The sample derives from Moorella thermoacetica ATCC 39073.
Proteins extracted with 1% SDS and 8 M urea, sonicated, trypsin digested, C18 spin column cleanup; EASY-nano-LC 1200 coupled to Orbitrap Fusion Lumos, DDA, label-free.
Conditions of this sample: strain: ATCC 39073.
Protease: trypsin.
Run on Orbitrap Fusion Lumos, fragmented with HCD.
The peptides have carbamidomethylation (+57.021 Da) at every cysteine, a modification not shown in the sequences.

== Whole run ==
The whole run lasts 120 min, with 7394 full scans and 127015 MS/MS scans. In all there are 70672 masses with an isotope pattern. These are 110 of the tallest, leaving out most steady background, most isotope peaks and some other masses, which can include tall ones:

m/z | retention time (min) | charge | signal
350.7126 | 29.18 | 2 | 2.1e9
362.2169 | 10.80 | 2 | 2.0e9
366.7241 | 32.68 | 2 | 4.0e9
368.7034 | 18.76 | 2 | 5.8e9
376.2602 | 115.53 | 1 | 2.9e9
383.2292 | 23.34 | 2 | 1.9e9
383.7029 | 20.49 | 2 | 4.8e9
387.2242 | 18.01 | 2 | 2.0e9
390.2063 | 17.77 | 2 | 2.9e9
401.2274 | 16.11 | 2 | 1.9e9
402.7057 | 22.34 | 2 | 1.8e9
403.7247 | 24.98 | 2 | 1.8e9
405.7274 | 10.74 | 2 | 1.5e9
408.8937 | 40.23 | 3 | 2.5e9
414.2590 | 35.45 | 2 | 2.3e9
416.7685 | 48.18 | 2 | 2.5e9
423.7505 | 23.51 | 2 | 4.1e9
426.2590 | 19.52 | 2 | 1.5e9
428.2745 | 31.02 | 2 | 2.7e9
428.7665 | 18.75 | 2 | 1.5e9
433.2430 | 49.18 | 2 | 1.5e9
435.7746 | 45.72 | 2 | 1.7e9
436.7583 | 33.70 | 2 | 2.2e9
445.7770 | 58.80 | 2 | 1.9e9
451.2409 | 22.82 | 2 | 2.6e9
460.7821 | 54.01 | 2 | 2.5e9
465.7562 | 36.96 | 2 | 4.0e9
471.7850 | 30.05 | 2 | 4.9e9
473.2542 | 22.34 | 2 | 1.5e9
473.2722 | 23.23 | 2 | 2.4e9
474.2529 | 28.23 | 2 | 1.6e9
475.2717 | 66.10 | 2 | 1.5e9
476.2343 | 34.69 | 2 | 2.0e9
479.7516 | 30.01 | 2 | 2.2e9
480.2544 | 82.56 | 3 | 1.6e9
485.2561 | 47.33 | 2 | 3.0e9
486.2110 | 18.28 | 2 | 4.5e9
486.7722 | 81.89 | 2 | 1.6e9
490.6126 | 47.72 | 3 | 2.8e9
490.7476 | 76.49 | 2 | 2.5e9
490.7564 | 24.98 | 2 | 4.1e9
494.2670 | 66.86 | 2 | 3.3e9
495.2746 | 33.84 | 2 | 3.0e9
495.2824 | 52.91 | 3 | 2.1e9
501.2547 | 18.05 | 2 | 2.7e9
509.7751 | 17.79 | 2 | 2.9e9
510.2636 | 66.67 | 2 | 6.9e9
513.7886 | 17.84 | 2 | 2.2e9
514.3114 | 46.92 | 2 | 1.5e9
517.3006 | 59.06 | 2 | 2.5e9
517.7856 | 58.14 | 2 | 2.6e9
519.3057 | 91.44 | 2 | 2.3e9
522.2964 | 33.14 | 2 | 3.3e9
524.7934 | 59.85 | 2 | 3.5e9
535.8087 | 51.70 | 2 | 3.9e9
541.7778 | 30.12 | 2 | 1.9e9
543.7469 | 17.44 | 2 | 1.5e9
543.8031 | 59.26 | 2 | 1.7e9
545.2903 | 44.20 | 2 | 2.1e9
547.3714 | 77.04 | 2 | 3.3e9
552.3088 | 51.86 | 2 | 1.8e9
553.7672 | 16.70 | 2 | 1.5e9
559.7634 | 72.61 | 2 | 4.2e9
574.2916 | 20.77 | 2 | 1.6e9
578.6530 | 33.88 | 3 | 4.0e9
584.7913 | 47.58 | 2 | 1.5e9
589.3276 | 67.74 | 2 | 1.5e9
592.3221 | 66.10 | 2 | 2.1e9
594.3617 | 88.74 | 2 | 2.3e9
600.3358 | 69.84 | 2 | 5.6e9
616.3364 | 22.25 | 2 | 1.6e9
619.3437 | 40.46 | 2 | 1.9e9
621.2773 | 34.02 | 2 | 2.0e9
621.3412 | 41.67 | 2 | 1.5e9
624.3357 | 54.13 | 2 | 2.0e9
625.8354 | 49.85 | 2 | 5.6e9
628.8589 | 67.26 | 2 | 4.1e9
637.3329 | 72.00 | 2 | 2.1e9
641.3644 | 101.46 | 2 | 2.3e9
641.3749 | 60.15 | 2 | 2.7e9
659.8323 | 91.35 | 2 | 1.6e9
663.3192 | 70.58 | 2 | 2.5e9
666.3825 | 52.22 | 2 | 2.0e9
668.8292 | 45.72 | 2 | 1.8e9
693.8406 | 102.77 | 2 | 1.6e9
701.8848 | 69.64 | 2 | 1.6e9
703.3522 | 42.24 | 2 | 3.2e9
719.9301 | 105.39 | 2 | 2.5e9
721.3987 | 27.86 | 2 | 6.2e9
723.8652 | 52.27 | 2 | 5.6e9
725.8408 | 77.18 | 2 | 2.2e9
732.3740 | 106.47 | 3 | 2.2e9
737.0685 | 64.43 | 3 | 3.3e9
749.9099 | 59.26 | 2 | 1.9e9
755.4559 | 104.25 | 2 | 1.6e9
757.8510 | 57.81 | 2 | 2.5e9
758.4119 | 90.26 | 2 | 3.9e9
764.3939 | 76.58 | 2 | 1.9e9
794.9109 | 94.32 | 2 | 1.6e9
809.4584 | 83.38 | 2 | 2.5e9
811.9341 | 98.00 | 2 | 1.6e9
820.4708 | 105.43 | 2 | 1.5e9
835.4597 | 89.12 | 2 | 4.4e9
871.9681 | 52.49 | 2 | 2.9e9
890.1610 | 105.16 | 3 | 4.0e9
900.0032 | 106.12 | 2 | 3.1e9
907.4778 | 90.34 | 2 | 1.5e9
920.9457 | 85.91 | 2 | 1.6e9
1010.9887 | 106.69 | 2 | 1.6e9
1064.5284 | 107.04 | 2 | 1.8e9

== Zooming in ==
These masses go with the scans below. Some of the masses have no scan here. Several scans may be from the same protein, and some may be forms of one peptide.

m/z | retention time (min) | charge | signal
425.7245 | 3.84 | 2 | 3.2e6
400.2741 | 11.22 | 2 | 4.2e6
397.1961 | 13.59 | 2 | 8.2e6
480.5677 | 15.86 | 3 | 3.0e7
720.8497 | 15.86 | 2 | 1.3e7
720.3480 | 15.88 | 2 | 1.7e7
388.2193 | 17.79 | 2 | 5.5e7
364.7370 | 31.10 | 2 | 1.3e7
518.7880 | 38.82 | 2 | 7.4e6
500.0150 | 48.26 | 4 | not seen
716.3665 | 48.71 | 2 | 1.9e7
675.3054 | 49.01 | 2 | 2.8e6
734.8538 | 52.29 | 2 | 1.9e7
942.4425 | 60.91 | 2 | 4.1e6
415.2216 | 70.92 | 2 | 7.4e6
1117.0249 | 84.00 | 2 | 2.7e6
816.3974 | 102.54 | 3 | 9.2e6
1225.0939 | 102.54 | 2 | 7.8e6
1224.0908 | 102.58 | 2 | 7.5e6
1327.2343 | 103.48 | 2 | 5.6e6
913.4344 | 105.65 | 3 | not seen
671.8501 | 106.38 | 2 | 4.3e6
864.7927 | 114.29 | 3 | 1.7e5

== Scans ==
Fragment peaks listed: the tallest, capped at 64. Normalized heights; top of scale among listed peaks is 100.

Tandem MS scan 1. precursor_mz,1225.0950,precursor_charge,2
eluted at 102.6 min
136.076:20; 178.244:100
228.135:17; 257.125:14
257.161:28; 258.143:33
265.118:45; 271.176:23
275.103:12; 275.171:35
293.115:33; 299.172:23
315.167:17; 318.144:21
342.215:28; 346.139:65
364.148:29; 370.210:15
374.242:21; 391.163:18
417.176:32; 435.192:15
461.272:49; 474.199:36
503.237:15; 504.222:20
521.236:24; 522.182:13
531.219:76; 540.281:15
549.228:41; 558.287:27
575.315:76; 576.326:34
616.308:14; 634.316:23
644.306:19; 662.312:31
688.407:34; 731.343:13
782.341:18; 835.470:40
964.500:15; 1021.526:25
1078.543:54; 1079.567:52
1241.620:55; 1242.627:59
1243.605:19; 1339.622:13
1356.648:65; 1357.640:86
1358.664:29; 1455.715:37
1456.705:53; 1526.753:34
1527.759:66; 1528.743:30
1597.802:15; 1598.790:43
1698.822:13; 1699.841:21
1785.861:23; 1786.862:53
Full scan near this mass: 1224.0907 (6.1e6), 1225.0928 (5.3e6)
Annotated peaks: 275.171 -> y2; 374.242 -> y3; 461.272 -> y4; 575.315 -> y5; 688.407 -> y6; 835.470 -> y7; 964.500 -> y8; 1021.526 -> y9; 1078.543 -> y10; 1241.620 -> y11; 1356.648 -> y12; 1455.715 -> y13; 1526.753 -> y14; 1597.802 -> y15; 1698.822 -> y16; 1785.861 -> y17; 293.115 -> b2; 364.148 -> b3; 435.192 -> b4; 549.228 -> b6; 662.312 -> b7; 257.161 -> y2-H2O; 258.143 -> y2-NH3; 558.287 -> y5-NH3; 1339.622 -> y12-NH3; 275.103 -> b2-H2O; 346.139 -> b3-H2O; 417.176 -> b4-H2O; 474.199 -> b5-H2O; 531.219 -> b6-H2O; 644.306 -> b7-H2O; 731.343 -> b8-H2O; 265.118 -> a2; 521.236 -> a6; 634.316 -> a7; 228.135 -> internal IN; 257.125 -> internal AAGG; 299.172 -> internal AGGI; 315.167 -> internal INS; 391.163 -> internal GGEF; 136.076 -> immonium Y; 1242.627 -> y11 13C; 1357.640 -> y12 13C; 1527.759 -> y14 13C; 1786.862 -> y17 13C
Match: EYAAGGISTAAVDYGGEFINSVQK as its M+2 isotope
Posterior probability: 99%
Close rivals: nothing close
From: Hut operon positive regulatory protein (Moth_1344, Q2RIT2)

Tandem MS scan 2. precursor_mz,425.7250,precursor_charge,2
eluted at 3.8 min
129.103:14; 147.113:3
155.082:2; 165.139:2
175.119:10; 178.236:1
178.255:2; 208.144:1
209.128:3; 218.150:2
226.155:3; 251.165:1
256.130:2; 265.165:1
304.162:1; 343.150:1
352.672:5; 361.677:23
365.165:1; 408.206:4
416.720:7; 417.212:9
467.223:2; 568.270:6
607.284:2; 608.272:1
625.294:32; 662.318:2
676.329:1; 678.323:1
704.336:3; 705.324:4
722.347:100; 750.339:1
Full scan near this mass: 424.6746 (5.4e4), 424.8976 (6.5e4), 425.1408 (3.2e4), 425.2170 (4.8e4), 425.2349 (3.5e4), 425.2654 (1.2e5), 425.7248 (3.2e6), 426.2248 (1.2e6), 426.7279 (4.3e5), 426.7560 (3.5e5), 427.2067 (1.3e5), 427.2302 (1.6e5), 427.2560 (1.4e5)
Annotated peaks: 175.119 -> y1; 304.162 -> y2; 467.223 -> y3; 568.270 -> y4; 625.294 -> y5; 722.347 -> y6; 361.677 -> y6^2; 226.155 -> b2; 676.329 -> b6; 607.284 -> y5-H2O; 608.272 -> y5-NH3; 704.336 -> y6-H2O; 705.324 -> y6-NH3; 352.672 -> y6-H2O^2; 208.144 -> b2-H2O; 209.128 -> b2-NH3; 265.165 -> b3-H2O; 416.720 -> parent-H2O^2; 417.212 -> parent-NH3^2; 155.082 -> internal PG; 256.130 -> internal PGT
Match: KPGTYER
Posterior probability: 99%
Close rivals: nothing close
From: Glutamate-1-semialdehyde 2,1-aminomutase (hemL, Q2RJ31)

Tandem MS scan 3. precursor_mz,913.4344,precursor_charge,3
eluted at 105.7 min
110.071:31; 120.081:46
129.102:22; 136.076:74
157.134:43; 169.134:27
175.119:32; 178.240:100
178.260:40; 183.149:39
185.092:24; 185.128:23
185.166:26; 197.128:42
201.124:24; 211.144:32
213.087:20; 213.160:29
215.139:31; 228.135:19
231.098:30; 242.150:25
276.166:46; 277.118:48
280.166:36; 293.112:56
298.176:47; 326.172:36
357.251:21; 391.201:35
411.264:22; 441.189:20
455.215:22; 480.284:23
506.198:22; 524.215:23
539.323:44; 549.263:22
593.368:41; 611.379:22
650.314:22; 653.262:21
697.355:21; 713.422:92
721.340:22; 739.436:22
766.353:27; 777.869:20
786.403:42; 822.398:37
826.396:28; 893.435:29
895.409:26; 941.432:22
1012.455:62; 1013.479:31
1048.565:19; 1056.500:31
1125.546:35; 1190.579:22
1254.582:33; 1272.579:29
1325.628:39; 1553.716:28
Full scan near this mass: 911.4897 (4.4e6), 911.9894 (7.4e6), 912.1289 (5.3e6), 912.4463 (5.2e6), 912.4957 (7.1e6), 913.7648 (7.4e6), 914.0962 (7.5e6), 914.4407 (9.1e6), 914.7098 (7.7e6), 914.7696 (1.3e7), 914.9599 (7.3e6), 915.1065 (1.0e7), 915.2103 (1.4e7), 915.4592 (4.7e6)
Annotated peaks: 175.119 -> y1; 276.166 -> y2; 391.201 -> y3; 549.263 -> y5; 650.314 -> y6; 721.340 -> y7; 822.398 -> y8; 893.435 -> y9; 1056.500 -> y10; 1272.579 -> y12; 1190.579 -> y22^2; 228.135 -> b3; 1254.582 -> y12-H2O; 129.102 -> a2; 280.166 -> internal PVT-H2O; 298.176 -> internal PVT; 120.081 -> immonium F; 136.076 -> immonium Y
Match: VGAMFTTFFNPGPVTDYATATASDTR
Posterior probability: 90%
Close rivals: nothing close
From: Glutamate-1-semialdehyde 2,1-aminomutase (hemL, Q2RJ31)

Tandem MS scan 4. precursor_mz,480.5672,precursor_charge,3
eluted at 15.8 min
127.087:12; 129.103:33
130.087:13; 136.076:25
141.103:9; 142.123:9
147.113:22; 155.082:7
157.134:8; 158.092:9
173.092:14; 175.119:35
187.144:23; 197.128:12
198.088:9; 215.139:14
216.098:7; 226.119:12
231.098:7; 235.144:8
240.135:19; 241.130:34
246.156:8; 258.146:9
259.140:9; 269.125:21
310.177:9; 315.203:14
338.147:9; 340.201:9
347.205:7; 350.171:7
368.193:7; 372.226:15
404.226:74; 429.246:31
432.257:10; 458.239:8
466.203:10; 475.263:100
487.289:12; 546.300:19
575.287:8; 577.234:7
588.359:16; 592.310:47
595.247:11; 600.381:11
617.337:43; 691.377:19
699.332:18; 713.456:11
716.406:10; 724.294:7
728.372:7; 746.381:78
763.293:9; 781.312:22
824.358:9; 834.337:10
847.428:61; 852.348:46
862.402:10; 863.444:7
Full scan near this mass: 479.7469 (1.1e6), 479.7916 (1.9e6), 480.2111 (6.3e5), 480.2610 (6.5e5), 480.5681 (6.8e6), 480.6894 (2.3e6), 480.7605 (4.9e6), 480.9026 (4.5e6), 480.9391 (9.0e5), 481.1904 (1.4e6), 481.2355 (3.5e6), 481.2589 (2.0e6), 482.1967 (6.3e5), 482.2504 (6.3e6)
Annotated peaks: 175.119 -> y1; 347.205 -> y3; 404.226 -> y4; 475.263 -> y5; 716.406 -> y8; 338.147 -> b3; 466.203 -> b4; 595.247 -> b5; 724.294 -> b6; 781.312 -> b7; 852.348 -> b8; 158.092 -> y1-NH3; 259.140 -> y2-NH3; 458.239 -> y5-NH3; 577.234 -> b5-H2O; 834.337 -> b8-H2O; 173.092 -> a2; 824.358 -> a8
Match: EAHQEEGAIAGATR
Posterior probability: 99%
Close rivals: nothing close
From: Hut operon positive regulatory protein (Moth_1344, Q2RIT2)
Likely co-fragmented peptide: ITEANGSIR [z=2] - 215.139 -> b2; 432.257 -> y4; 546.300 -> y5; 617.337 -> y6; 746.381 -> y7; 847.428 -> y8

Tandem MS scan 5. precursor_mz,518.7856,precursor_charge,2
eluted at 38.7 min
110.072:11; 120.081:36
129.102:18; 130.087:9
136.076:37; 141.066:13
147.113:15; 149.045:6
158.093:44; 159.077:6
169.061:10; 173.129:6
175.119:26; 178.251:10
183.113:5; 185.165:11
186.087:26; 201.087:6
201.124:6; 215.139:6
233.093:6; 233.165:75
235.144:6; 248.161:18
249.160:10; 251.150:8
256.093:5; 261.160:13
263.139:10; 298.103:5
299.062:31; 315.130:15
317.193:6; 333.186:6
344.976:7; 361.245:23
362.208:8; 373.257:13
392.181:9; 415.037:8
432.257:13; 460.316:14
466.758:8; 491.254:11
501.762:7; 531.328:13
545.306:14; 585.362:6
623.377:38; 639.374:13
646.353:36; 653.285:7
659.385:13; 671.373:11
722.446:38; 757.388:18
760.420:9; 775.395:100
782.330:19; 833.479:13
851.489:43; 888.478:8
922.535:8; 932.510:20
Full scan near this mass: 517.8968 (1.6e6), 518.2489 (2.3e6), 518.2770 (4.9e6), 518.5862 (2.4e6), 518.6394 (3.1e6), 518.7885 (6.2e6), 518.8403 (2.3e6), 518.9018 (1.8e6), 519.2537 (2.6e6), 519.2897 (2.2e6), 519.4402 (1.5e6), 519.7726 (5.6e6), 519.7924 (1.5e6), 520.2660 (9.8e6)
Annotated peaks: none made
Match: none found

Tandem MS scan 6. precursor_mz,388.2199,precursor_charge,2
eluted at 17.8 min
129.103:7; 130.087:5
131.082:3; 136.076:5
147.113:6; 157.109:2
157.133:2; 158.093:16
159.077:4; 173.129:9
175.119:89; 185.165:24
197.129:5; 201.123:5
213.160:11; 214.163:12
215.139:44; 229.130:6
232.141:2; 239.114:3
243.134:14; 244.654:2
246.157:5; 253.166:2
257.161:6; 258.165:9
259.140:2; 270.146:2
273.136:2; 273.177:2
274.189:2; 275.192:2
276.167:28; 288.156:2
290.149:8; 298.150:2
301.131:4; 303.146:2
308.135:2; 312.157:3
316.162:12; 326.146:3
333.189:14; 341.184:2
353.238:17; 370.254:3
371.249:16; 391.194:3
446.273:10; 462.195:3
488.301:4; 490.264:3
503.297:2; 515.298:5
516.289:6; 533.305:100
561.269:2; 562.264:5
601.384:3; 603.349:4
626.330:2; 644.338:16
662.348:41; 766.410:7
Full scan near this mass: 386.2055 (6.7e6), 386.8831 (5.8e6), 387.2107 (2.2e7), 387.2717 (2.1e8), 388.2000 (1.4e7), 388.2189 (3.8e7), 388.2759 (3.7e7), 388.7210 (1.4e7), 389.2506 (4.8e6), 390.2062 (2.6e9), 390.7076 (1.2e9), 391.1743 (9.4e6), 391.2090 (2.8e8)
Annotated peaks: 175.119 -> y1; 246.157 -> y2; 333.189 -> y3; 446.273 -> y4; 533.305 -> y5; 662.348 -> y6; 243.134 -> b2; 157.109 -> y1-H2O; 158.093 -> y1-NH3; 229.130 -> y2-NH3; 316.162 -> y3-NH3; 515.298 -> y5-H2O; 644.338 -> y6-H2O; 312.157 -> b3-H2O; 215.139 -> a2; 173.129 -> internal SL-CO; 201.123 -> internal SL; 270.146 -> internal SLS-H2O; 288.156 -> internal SLS
Match: LESLSAR
Posterior probability: 99%
Close rivals: nothing close
From: Glutamate-1-semialdehyde 2,1-aminomutase (hemL, Q2RJ31)
Likely co-fragmented peptide: ASTHYIVDTR [z=3] - 159.077 -> b2; 276.167 -> y2; 391.194 -> y3; 490.264 -> y4; 603.349 -> y5; 766.410 -> y6

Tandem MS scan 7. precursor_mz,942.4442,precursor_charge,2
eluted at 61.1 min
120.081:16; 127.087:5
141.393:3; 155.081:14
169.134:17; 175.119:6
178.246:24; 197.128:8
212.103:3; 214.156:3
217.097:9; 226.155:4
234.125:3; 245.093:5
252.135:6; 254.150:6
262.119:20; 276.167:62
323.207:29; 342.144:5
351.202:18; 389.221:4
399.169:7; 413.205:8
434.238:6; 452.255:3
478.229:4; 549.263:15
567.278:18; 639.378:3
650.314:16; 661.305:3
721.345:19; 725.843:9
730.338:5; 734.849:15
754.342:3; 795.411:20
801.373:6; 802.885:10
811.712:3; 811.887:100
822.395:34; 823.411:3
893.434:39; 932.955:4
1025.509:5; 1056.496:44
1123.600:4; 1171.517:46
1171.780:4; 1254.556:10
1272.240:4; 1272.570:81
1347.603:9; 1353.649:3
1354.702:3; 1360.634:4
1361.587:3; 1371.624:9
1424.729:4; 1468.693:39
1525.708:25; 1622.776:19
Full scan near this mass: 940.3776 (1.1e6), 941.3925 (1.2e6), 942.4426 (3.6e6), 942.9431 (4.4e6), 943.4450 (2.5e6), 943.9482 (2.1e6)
Against scan 3, the neutral mass is about 854.41 Da lighter. The peaks in common include that scan's y2, y5, y6, y7, y8, y9, y10 and y12.
Annotated peaks: 175.119 -> y1; 276.167 -> y2; 478.229 -> y4; 549.263 -> y5; 650.314 -> y6; 721.345 -> y7; 822.395 -> y8; 893.434 -> y9; 1056.496 -> y10; 1171.517 -> y11; 1272.570 -> y12; 1468.693 -> y14; 734.849 -> y14^2; 1525.708 -> y15; 1622.776 -> y16; 811.887 -> y16^2; 262.119 -> b2; 1254.556 -> y12-H2O; 725.843 -> y14-H2O^2; 802.885 -> y16-H2O^2; 245.093 -> b2-NH3; 342.144 -> b3-NH3; 399.169 -> b4-NH3; 234.125 -> a2; 127.087 -> internal PG-CO; 155.081 -> internal PG; 169.134 -> internal PV-CO; 197.128 -> internal PV; 212.103 -> internal NP; 252.135 -> internal PGP; 254.150 -> internal GPV; 351.202 -> internal PGPV; 413.205 -> internal PVTD; 567.278 -> internal PGPVTD; 120.081 -> immonium F
Match: FNPGPVTDYATATASDTR
Posterior probability: 99%
Close rivals: nothing close
From: Glutamate-1-semialdehyde 2,1-aminomutase (hemL, Q2RJ31)

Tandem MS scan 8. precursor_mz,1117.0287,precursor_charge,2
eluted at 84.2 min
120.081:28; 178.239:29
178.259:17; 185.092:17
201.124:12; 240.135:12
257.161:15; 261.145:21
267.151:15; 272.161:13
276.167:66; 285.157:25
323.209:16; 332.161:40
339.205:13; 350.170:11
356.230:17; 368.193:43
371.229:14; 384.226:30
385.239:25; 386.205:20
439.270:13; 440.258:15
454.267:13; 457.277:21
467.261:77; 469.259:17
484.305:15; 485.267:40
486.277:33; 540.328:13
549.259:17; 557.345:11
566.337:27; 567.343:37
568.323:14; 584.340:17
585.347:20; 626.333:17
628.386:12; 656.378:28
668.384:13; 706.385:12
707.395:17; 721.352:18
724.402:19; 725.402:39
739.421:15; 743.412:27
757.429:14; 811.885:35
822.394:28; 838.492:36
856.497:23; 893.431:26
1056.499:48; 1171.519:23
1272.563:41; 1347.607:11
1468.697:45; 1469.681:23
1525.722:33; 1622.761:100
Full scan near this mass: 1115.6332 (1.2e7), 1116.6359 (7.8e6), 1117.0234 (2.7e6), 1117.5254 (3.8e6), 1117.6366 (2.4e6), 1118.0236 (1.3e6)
Against scan 7, this peptide measures about 349.17 Da heavier. Shared peaks include scan 7's y9, y10, y11, y12, y14, y15, y16 and y16^2.
Annotated peaks: 276.167 -> y2; 549.259 -> y5; 721.352 -> y7; 822.394 -> y8; 893.431 -> y9; 1056.499 -> y10; 1171.519 -> y11; 1272.563 -> y12; 1468.697 -> y14; 1525.722 -> y15; 1622.761 -> y16; 811.885 -> y16^2; 350.170 -> b3; 185.092 -> b2-H2O; 332.161 -> b3-H2O; 120.081 -> immonium F
Match: TTFFNPGPVTDYATATASDTR
Posterior probability: 99%
Close rivals: nothing close
From: Glutamate-1-semialdehyde 2,1-aminomutase (hemL, Q2RJ31)

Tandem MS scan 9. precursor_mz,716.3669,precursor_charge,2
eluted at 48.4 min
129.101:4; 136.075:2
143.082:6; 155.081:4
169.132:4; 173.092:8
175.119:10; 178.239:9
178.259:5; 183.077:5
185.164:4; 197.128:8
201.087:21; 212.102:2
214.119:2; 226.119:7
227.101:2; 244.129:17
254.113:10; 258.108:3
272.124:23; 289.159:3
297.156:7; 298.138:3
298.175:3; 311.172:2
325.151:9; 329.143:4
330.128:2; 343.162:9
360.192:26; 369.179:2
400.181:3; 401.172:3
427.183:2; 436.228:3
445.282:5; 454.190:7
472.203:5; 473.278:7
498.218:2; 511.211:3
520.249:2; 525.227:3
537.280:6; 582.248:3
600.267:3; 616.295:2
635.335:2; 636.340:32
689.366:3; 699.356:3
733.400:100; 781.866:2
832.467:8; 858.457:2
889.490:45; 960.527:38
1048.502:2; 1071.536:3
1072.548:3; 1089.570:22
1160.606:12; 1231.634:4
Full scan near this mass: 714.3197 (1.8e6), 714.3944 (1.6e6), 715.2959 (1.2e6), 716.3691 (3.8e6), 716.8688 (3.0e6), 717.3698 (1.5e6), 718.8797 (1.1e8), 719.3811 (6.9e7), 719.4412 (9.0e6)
Annotated peaks: 175.119 -> y1; 289.159 -> y2; 436.228 -> y3; 537.280 -> y4; 733.400 -> y6; 832.467 -> y7; 889.490 -> y8; 960.527 -> y9; 1089.570 -> y10; 1160.606 -> y11; 1231.634 -> y12; 201.087 -> b2; 272.124 -> b3; 343.162 -> b4; 472.203 -> b5; 600.267 -> b7; 520.249 -> y4-NH3; 1072.548 -> y10-NH3; 183.077 -> b2-H2O; 254.113 -> b3-H2O; 325.151 -> b4-H2O; 454.190 -> b5-H2O; 525.227 -> b6-H2O; 582.248 -> b7-H2O; 173.092 -> a2; 244.129 -> a3; 143.082 -> internal AA; 169.132 -> internal VP-CO; 197.128 -> internal VP; 214.119 -> internal AAA; 258.108 -> internal EAG; 298.175 -> internal PVT; 329.143 -> internal AEAG
Match: EAAAEAGVPVTFNR
Posterior probability: 99%
Close rivals: nothing close
From: Glutamate-1-semialdehyde 2,1-aminomutase (hemL, Q2RJ31)

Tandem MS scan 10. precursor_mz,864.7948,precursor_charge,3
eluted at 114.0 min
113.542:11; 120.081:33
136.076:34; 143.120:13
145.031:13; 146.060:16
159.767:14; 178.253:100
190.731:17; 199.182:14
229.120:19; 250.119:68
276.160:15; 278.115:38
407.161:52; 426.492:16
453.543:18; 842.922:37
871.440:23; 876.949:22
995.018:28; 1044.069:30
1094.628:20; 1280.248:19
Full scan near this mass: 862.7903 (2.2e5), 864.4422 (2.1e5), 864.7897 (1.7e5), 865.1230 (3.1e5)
Annotated peaks: none made
Match: none found

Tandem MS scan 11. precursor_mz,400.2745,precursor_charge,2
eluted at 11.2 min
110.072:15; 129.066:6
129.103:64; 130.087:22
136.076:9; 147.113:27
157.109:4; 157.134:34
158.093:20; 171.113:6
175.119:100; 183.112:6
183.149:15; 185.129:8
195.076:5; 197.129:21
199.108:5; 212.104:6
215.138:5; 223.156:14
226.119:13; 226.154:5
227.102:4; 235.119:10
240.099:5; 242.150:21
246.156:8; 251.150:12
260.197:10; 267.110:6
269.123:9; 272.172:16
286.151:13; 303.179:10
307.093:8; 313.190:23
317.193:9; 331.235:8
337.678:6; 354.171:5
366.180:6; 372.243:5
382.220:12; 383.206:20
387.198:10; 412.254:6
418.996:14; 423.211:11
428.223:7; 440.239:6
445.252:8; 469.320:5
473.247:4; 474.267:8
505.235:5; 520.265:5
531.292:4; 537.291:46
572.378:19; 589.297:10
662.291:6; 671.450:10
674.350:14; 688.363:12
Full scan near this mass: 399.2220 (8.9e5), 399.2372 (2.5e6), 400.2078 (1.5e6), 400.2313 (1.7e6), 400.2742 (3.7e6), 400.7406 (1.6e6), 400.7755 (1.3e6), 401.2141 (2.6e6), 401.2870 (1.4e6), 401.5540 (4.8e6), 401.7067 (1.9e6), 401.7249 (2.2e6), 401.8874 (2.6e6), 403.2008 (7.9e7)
Annotated peaks: 147.113 -> y1; 260.197 -> y2; 331.235 -> y3; 572.378 -> y6; 671.450 -> y7; 469.320 -> b5; 129.103 -> y1-H2O; 130.087 -> y1-NH3; 226.154 -> b5-H2O^2
Match: KVIGAALK
Posterior probability: 65%
Close rivals: KVAAVAIK 15%; something else 20%

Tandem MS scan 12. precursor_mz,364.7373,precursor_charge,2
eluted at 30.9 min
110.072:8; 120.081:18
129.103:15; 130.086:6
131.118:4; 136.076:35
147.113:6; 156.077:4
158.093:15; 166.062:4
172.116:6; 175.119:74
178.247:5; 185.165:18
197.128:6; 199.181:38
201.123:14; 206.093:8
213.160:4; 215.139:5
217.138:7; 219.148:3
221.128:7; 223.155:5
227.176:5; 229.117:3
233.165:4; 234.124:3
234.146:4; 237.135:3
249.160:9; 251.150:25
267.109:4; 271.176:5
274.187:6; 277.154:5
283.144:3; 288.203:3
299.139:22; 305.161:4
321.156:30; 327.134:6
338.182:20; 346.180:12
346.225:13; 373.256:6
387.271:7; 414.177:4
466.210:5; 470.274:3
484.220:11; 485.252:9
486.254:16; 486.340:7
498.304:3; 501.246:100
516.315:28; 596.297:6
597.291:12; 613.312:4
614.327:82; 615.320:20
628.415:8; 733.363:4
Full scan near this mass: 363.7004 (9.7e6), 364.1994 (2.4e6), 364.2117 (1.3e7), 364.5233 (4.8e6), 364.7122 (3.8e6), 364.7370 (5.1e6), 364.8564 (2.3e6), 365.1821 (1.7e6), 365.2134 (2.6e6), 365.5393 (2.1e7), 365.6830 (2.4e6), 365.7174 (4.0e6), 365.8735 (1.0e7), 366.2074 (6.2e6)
Annotated peaks: none made
Match: none found

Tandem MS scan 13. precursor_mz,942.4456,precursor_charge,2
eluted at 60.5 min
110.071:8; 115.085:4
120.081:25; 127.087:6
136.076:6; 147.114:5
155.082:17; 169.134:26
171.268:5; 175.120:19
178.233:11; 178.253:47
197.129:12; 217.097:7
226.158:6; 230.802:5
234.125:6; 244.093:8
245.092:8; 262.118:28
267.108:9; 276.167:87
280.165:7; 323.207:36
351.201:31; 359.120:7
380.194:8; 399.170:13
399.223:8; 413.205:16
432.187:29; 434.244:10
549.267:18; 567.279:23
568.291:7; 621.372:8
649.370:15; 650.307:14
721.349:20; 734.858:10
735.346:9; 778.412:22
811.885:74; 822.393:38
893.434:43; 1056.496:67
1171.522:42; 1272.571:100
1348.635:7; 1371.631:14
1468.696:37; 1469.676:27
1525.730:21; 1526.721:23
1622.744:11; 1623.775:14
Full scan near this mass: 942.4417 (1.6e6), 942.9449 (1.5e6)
The same precursor as scan 7. The peaks in common include scan 7's y10, y11, y12, y14, y14^2, y15, y16 and y16^2.
Annotated peaks: 175.120 -> y1; 276.167 -> y2; 549.267 -> y5; 650.307 -> y6; 721.349 -> y7; 822.393 -> y8; 893.434 -> y9; 1056.496 -> y10; 1171.522 -> y11; 1272.571 -> y12; 1371.631 -> y13; 1468.696 -> y14; 734.858 -> y14^2; 1525.730 -> y15; 1622.744 -> y16; 811.885 -> y16^2; 262.118 -> b2; 245.092 -> b2-NH3; 399.170 -> b4-NH3; 234.125 -> a2; 127.087 -> internal PG-CO; 155.082 -> internal PG; 169.134 -> internal PV-CO; 197.129 -> internal PV; 351.201 -> internal PGPV; 413.205 -> internal PVTD; 567.279 -> internal PGPVTD; 120.081 -> immonium F; 136.076 -> immonium Y; 1526.721 -> y15 13C
Match: FNPGPVTDYATATASDTR
Posterior probability: 99%
Close rivals: nothing close
From: Glutamate-1-semialdehyde 2,1-aminomutase (hemL, Q2RJ31)

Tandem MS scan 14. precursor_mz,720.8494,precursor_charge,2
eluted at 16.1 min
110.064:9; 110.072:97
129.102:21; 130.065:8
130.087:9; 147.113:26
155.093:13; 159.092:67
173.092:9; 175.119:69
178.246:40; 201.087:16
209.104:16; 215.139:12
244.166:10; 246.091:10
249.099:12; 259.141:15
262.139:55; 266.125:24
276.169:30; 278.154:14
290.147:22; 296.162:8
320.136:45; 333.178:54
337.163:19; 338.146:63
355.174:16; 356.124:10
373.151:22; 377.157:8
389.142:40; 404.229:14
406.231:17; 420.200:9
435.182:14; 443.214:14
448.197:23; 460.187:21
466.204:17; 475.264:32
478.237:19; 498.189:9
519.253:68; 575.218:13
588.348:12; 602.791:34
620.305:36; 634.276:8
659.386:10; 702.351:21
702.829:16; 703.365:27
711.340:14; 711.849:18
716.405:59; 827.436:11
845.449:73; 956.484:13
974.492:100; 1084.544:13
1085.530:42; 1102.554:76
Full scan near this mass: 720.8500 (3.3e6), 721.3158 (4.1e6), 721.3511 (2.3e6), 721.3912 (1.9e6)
Annotated peaks: 175.119 -> y1; 276.169 -> y2; 404.229 -> y4; 475.264 -> y5; 588.348 -> y6; 659.386 -> y7; 716.405 -> y8; 845.449 -> y9; 974.492 -> y10; 1102.554 -> y11; 620.305 -> y12^2; 201.087 -> b2; 338.146 -> b3; 466.204 -> b4; 259.141 -> y2-NH3; 827.436 -> y9-H2O; 956.484 -> y10-H2O; 1084.544 -> y11-H2O; 1085.530 -> y11-NH3; 320.136 -> b3-H2O; 448.197 -> b4-H2O; 173.092 -> a2; 711.340 -> parent-H2O^2; 209.104 -> internal AH; 266.125 -> internal HQ; 337.163 -> internal AHQ; 110.072 -> immonium H
Match: EAHQEEGAIAGATR as its M+1 isotope
Posterior probability: 99%
Close rivals: nothing close
From: Hut operon positive regulatory protein (Moth_1344, Q2RIT2)

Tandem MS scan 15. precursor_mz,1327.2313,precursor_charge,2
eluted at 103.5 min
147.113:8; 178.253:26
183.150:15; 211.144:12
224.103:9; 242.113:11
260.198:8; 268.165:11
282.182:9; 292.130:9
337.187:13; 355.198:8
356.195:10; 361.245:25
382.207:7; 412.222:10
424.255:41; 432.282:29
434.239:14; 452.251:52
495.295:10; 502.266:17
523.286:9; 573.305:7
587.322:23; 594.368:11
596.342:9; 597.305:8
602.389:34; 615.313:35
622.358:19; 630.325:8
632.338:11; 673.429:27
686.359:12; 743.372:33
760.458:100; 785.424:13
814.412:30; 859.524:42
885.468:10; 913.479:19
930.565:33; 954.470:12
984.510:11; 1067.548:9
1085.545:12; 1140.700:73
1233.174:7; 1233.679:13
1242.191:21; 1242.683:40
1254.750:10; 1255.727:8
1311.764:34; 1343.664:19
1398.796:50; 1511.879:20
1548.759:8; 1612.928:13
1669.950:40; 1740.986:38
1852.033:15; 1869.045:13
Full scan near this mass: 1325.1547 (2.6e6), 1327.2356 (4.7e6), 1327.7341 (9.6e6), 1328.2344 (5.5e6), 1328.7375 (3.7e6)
Annotated peaks: 147.113 -> y1; 260.198 -> y2; 361.245 -> y3; 432.282 -> y4; 602.389 -> y6; 673.429 -> y7; 760.458 -> y8; 859.524 -> y9; 930.565 -> y10; 1140.700 -> y12; 1254.750 -> y13; 1311.764 -> y14; 1398.796 -> y15; 1511.879 -> y16; 1612.928 -> y17; 1669.950 -> y18; 1740.986 -> y19; 1869.045 -> y20; 1242.191 -> y26^2; 268.165 -> b3; 355.198 -> b4; 412.222 -> b5; 622.358 -> b7; 785.424 -> b8; 913.479 -> b9; 984.510 -> b10; 1852.033 -> y20-NH3; 1233.174 -> y26-H2O^2; 337.187 -> b4-H2O; 183.150 -> internal PI-CO; 211.144 -> internal PI; 224.103 -> internal PSG-H2O; 242.113 -> internal PSG; 282.182 -> internal PLA; 292.130 -> internal YQ; 382.207 -> internal GNPL; 452.251 -> internal PSGPI; 502.266 -> internal PIYQ; 573.305 -> internal PIYQA; 615.313 -> internal PSGPIY; 630.325 -> internal PIYQAG; 1233.679 -> y26-H2O^2 13C; 1242.683 -> y26^2 13C
Match: VAPSGPIYQAGTLSGNPLAVSAGLATLK
Posterior probability: 99%
Close rivals: nothing close
From: Glutamate-1-semialdehyde 2,1-aminomutase (hemL, Q2RJ31)

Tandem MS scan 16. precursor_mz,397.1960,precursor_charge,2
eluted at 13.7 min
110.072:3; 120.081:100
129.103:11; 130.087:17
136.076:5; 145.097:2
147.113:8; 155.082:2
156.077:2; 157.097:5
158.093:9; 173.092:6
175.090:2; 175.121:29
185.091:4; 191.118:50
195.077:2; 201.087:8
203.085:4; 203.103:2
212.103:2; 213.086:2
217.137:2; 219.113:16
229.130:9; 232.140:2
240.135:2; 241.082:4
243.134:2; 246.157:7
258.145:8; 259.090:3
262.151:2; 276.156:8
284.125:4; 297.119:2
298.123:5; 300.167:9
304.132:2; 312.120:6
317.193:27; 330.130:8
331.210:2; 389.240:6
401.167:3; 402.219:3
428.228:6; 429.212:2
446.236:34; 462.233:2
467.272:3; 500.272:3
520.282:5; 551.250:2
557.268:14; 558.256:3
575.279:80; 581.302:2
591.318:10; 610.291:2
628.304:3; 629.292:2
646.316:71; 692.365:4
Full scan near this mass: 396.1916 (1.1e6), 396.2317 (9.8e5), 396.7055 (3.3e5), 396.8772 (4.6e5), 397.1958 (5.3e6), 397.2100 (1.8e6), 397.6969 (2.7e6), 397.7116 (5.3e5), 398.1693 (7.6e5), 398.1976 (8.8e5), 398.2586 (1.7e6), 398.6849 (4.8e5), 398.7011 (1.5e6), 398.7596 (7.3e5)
Annotated peaks: none made
Match: not identified

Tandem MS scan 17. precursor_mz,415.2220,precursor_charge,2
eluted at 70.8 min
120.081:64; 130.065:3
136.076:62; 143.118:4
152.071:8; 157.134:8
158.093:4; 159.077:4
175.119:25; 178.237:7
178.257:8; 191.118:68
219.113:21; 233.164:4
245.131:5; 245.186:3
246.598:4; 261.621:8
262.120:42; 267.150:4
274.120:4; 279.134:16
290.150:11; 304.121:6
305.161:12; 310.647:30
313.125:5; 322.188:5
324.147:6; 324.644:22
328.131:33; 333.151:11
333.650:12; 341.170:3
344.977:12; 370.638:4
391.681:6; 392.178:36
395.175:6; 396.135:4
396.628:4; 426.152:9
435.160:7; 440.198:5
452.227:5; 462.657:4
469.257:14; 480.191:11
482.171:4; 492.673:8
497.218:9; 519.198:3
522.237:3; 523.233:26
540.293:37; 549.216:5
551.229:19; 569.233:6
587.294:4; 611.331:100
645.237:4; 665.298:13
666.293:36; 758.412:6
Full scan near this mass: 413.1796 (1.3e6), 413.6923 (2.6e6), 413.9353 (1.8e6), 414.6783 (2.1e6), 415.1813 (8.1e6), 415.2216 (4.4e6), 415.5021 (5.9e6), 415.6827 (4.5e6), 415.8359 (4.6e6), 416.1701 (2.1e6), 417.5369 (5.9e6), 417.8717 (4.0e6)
Annotated peaks: 175.119 -> y1; 322.188 -> y2; 469.257 -> y3; 540.293 -> y4; 611.331 -> y5; 219.113 -> b2; 290.150 -> b3; 158.093 -> y1-NH3; 305.161 -> y2-NH3; 452.227 -> y3-NH3; 191.118 -> a2; 120.081 -> immonium F
Match: AFAAFFR
Posterior probability: 99%
Close rivals: nothing close
From: Glutamate-1-semialdehyde 2,1-aminomutase (hemL, Q2RJ31)

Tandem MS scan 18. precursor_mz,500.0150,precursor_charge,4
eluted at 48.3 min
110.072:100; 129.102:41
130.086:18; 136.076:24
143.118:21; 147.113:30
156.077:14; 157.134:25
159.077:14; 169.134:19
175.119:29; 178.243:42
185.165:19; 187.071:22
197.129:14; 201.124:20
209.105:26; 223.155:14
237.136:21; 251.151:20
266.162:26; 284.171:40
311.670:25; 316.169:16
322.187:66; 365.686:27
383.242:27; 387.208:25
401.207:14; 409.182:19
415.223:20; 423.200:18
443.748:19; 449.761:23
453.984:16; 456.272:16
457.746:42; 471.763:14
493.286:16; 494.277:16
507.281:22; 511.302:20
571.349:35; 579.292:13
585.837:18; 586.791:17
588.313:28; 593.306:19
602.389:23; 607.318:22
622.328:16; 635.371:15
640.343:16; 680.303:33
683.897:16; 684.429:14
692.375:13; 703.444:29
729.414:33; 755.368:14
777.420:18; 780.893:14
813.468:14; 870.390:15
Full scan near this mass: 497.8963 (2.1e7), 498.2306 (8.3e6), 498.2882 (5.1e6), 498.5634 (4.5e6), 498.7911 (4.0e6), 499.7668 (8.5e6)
Annotated peaks: none made
Match: none found
Part of the spectrum fits: LAHLGDLGHVLNDEQVHK [z=4] - 147.113 -> y1; 284.171 -> y2; 322.187 -> b3; 383.242 -> y3; 511.302 -> y4; 607.318 -> b6; 640.343 -> y5; 755.368 -> y6; 777.420 -> b8

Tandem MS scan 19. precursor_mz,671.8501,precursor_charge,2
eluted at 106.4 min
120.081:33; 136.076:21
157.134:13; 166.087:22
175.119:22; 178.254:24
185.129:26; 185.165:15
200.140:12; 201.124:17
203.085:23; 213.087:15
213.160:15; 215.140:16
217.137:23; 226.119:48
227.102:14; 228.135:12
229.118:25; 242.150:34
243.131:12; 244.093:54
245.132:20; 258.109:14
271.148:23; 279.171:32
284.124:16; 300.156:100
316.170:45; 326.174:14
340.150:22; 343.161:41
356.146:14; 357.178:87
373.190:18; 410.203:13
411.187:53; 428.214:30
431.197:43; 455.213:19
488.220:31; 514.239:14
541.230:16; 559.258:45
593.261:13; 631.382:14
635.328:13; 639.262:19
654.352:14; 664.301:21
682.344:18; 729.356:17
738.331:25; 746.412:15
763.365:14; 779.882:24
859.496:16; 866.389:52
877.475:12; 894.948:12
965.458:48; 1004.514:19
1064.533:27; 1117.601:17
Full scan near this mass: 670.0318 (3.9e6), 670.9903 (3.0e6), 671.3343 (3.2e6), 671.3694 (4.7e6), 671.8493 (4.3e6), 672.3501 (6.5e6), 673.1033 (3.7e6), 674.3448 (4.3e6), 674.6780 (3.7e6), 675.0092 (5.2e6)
Annotated peaks: none made
Match: unassigned

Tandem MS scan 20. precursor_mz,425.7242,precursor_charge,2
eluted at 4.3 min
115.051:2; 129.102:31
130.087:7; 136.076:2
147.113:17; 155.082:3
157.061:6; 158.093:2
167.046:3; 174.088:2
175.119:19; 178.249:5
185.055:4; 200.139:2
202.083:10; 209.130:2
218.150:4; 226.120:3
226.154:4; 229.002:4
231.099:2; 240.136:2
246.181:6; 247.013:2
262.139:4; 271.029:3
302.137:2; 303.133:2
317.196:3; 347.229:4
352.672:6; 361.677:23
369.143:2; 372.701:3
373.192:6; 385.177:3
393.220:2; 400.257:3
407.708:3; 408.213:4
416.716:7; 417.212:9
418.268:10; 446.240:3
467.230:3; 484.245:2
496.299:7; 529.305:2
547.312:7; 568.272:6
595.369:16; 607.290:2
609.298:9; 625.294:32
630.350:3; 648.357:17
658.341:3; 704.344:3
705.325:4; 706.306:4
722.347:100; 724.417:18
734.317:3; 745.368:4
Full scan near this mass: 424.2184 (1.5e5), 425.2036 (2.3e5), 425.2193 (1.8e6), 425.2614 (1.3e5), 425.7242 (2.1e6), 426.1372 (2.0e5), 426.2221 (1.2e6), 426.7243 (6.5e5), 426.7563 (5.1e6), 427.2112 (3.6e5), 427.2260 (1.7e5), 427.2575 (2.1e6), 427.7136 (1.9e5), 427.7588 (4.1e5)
Same precursor as scan 2 and at about the same time. Recurring here: that scan's b2, y1, y4, y5, y6 and y6^2.
Annotated peaks: 175.119 -> y1; 568.272 -> y4; 625.294 -> y5; 722.347 -> y6; 361.677 -> y6^2; 226.154 -> b2; 158.093 -> y1-NH3; 705.325 -> y6-NH3; 352.672 -> y6-H2O^2; 209.130 -> b2-NH3; 416.716 -> parent-H2O^2; 417.212 -> parent-NH3^2; 155.082 -> internal PG; 136.076 -> immonium Y
Match: KPGTYER
Posterior probability: 99%
Close rivals: nothing close
From: Glutamate-1-semialdehyde 2,1-aminomutase (hemL, Q2RJ31)
Likely co-fragmented peptide: SNTEATVK [z=2] - 147.113 -> y1; 202.083 -> b2; 246.181 -> y2; 347.229 -> y3; 418.268 -> y4; 547.312 -> y5; 648.357 -> y6

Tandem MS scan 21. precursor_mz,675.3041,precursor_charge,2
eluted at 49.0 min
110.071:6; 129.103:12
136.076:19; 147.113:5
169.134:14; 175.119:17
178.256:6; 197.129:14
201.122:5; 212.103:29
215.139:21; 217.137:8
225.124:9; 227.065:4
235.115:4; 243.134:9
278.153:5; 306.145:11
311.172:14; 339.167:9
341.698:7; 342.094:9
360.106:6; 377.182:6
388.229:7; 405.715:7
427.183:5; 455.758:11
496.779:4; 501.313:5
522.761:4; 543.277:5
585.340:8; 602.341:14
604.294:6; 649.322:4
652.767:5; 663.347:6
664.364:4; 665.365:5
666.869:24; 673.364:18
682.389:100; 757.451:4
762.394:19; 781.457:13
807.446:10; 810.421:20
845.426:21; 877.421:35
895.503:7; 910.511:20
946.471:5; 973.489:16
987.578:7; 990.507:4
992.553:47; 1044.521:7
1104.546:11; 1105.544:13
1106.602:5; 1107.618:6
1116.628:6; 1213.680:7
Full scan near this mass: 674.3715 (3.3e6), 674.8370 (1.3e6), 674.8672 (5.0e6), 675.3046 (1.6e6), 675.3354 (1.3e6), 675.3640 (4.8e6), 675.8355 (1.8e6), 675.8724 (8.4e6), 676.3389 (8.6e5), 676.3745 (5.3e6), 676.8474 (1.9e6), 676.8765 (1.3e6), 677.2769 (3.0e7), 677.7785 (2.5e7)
Annotated peaks: 175.119 -> y1; 388.229 -> y4; 501.313 -> y5; 762.394 -> y7; 877.421 -> y8; 990.507 -> y9; 1105.544 -> y10; 360.106 -> b3; 585.340 -> y6-NH3; 973.489 -> y9-NH3; 227.065 -> b2-H2O; 342.094 -> b3-H2O
Match: EDDIDCTIAAAR
Posterior probability: 99%
Close rivals: nothing close
From: Glutamate-1-semialdehyde 2,1-aminomutase (hemL, Q2RJ31)
Likely co-fragmented peptide: ELNPNVPPALER [z=2] - 243.134 -> b2; 682.389 -> y6; 781.457 -> y7; 895.503 -> y8; 992.553 -> y9; 1106.602 -> y10

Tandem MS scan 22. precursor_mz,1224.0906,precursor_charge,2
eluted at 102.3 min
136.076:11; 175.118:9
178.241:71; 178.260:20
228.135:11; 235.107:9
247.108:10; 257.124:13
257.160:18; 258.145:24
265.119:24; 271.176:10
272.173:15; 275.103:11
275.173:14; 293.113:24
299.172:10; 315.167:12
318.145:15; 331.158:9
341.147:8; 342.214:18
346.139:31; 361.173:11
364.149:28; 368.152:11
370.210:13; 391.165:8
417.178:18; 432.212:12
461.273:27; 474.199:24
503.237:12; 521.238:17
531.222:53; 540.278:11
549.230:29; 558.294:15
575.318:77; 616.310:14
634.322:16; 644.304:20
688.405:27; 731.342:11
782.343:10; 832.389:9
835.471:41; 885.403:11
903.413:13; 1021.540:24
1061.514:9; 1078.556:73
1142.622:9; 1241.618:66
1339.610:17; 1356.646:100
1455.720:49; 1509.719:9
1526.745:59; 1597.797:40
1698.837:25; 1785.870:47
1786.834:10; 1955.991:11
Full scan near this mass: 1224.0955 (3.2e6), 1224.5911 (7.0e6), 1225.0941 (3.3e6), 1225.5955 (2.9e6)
Annotated peaks: 275.173 -> y2; 461.273 -> y4; 575.318 -> y5; 688.405 -> y6; 835.471 -> y7; 1021.540 -> y9; 1078.556 -> y10; 1241.618 -> y11; 1356.646 -> y12; 1455.720 -> y13; 1526.745 -> y14; 1597.797 -> y15; 1698.837 -> y16; 1785.870 -> y17; 1955.991 -> y19; 293.113 -> b2; 364.149 -> b3; 549.230 -> b6; 257.160 -> y2-H2O; 258.145 -> y2-NH3; 558.294 -> y5-NH3; 1061.514 -> y10-NH3; 1339.610 -> y12-NH3; 1509.719 -> y14-NH3; 275.103 -> b2-H2O; 346.139 -> b3-H2O; 417.178 -> b4-H2O; 474.199 -> b5-H2O; 531.222 -> b6-H2O; 644.304 -> b7-H2O; 731.342 -> b8-H2O; 832.389 -> b9-H2O; 903.413 -> b10-H2O; 265.119 -> a2; 521.238 -> a6; 228.135 -> internal IN; 235.107 -> internal YA; 257.124 -> internal AAGG; 299.172 -> internal AGGI; 315.167 -> internal INS; 391.165 -> internal GGEF; 136.076 -> immonium Y
Match: EYAAGGISTAAVDYGGEFINSVQK
Posterior probability: 99%
Close rivals: nothing close
From: Hut operon positive regulatory protein (Moth_1344, Q2RIT2)

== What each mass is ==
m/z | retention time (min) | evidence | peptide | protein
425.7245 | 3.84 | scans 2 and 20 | KPGTYER | hemL
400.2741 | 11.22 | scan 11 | KVIGAALK (uncertain) | -
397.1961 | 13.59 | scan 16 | unknown | -
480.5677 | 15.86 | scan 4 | EAHQEEGAIAGATR | Hut operon positive regulatory protein (Q2RIT2)
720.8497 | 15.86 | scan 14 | EAHQEEGAIAGATR as its M+1 isotope | Hut operon positive regulatory protein (Q2RIT2)
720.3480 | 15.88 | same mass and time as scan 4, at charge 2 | EAHQEEGAIAGATR | Hut operon positive regulatory protein (Q2RIT2)
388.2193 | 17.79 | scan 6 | LESLSAR | hemL
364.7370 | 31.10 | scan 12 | unknown | -
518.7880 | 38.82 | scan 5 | unknown | -
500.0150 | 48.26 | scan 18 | unknown | -
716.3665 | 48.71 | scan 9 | EAAAEAGVPVTFNR | hemL
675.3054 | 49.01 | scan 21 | EDDIDCTIAAAR | hemL
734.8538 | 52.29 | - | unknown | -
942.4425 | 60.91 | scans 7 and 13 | FNPGPVTDYATATASDTR | hemL
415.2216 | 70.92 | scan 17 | AFAAFFR | hemL
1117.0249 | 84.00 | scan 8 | TTFFNPGPVTDYATATASDTR | hemL
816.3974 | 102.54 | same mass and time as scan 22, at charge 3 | EYAAGGISTAAVDYGGEFINSVQK | Hut operon positive regulatory protein (Q2RIT2)
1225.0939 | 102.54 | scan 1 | EYAAGGISTAAVDYGGEFINSVQK as its M+2 isotope | Hut operon positive regulatory protein (Q2RIT2)
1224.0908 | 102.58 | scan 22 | EYAAGGISTAAVDYGGEFINSVQK | Hut operon positive regulatory protein (Q2RIT2)
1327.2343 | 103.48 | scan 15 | VAPSGPIYQAGTLSGNPLAVSAGLATLK | hemL
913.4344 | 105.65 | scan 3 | VGAMFTTFFNPGPVTDYATATASDTR | hemL
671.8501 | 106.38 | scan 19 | unknown | -
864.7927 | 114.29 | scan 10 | unknown | -

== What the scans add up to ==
- Scans 1, 4, 14 and 22: 2 peptides of Hut operon positive regulatory protein (Moth_1344, Q2RIT2). These scans cover residues 30-53 and 70-83 of its 136 residues.
- Scans 2, 3, 6, 7, 8, 9, 13, 15, 17, 20 and 21: 9 peptides of Glutamate-1-semialdehyde 2,1-aminomutase (hemL, Q2RJ31). These scans cover residues 293-320, 324-337, 344-390 and 415-426 of its 437 residues.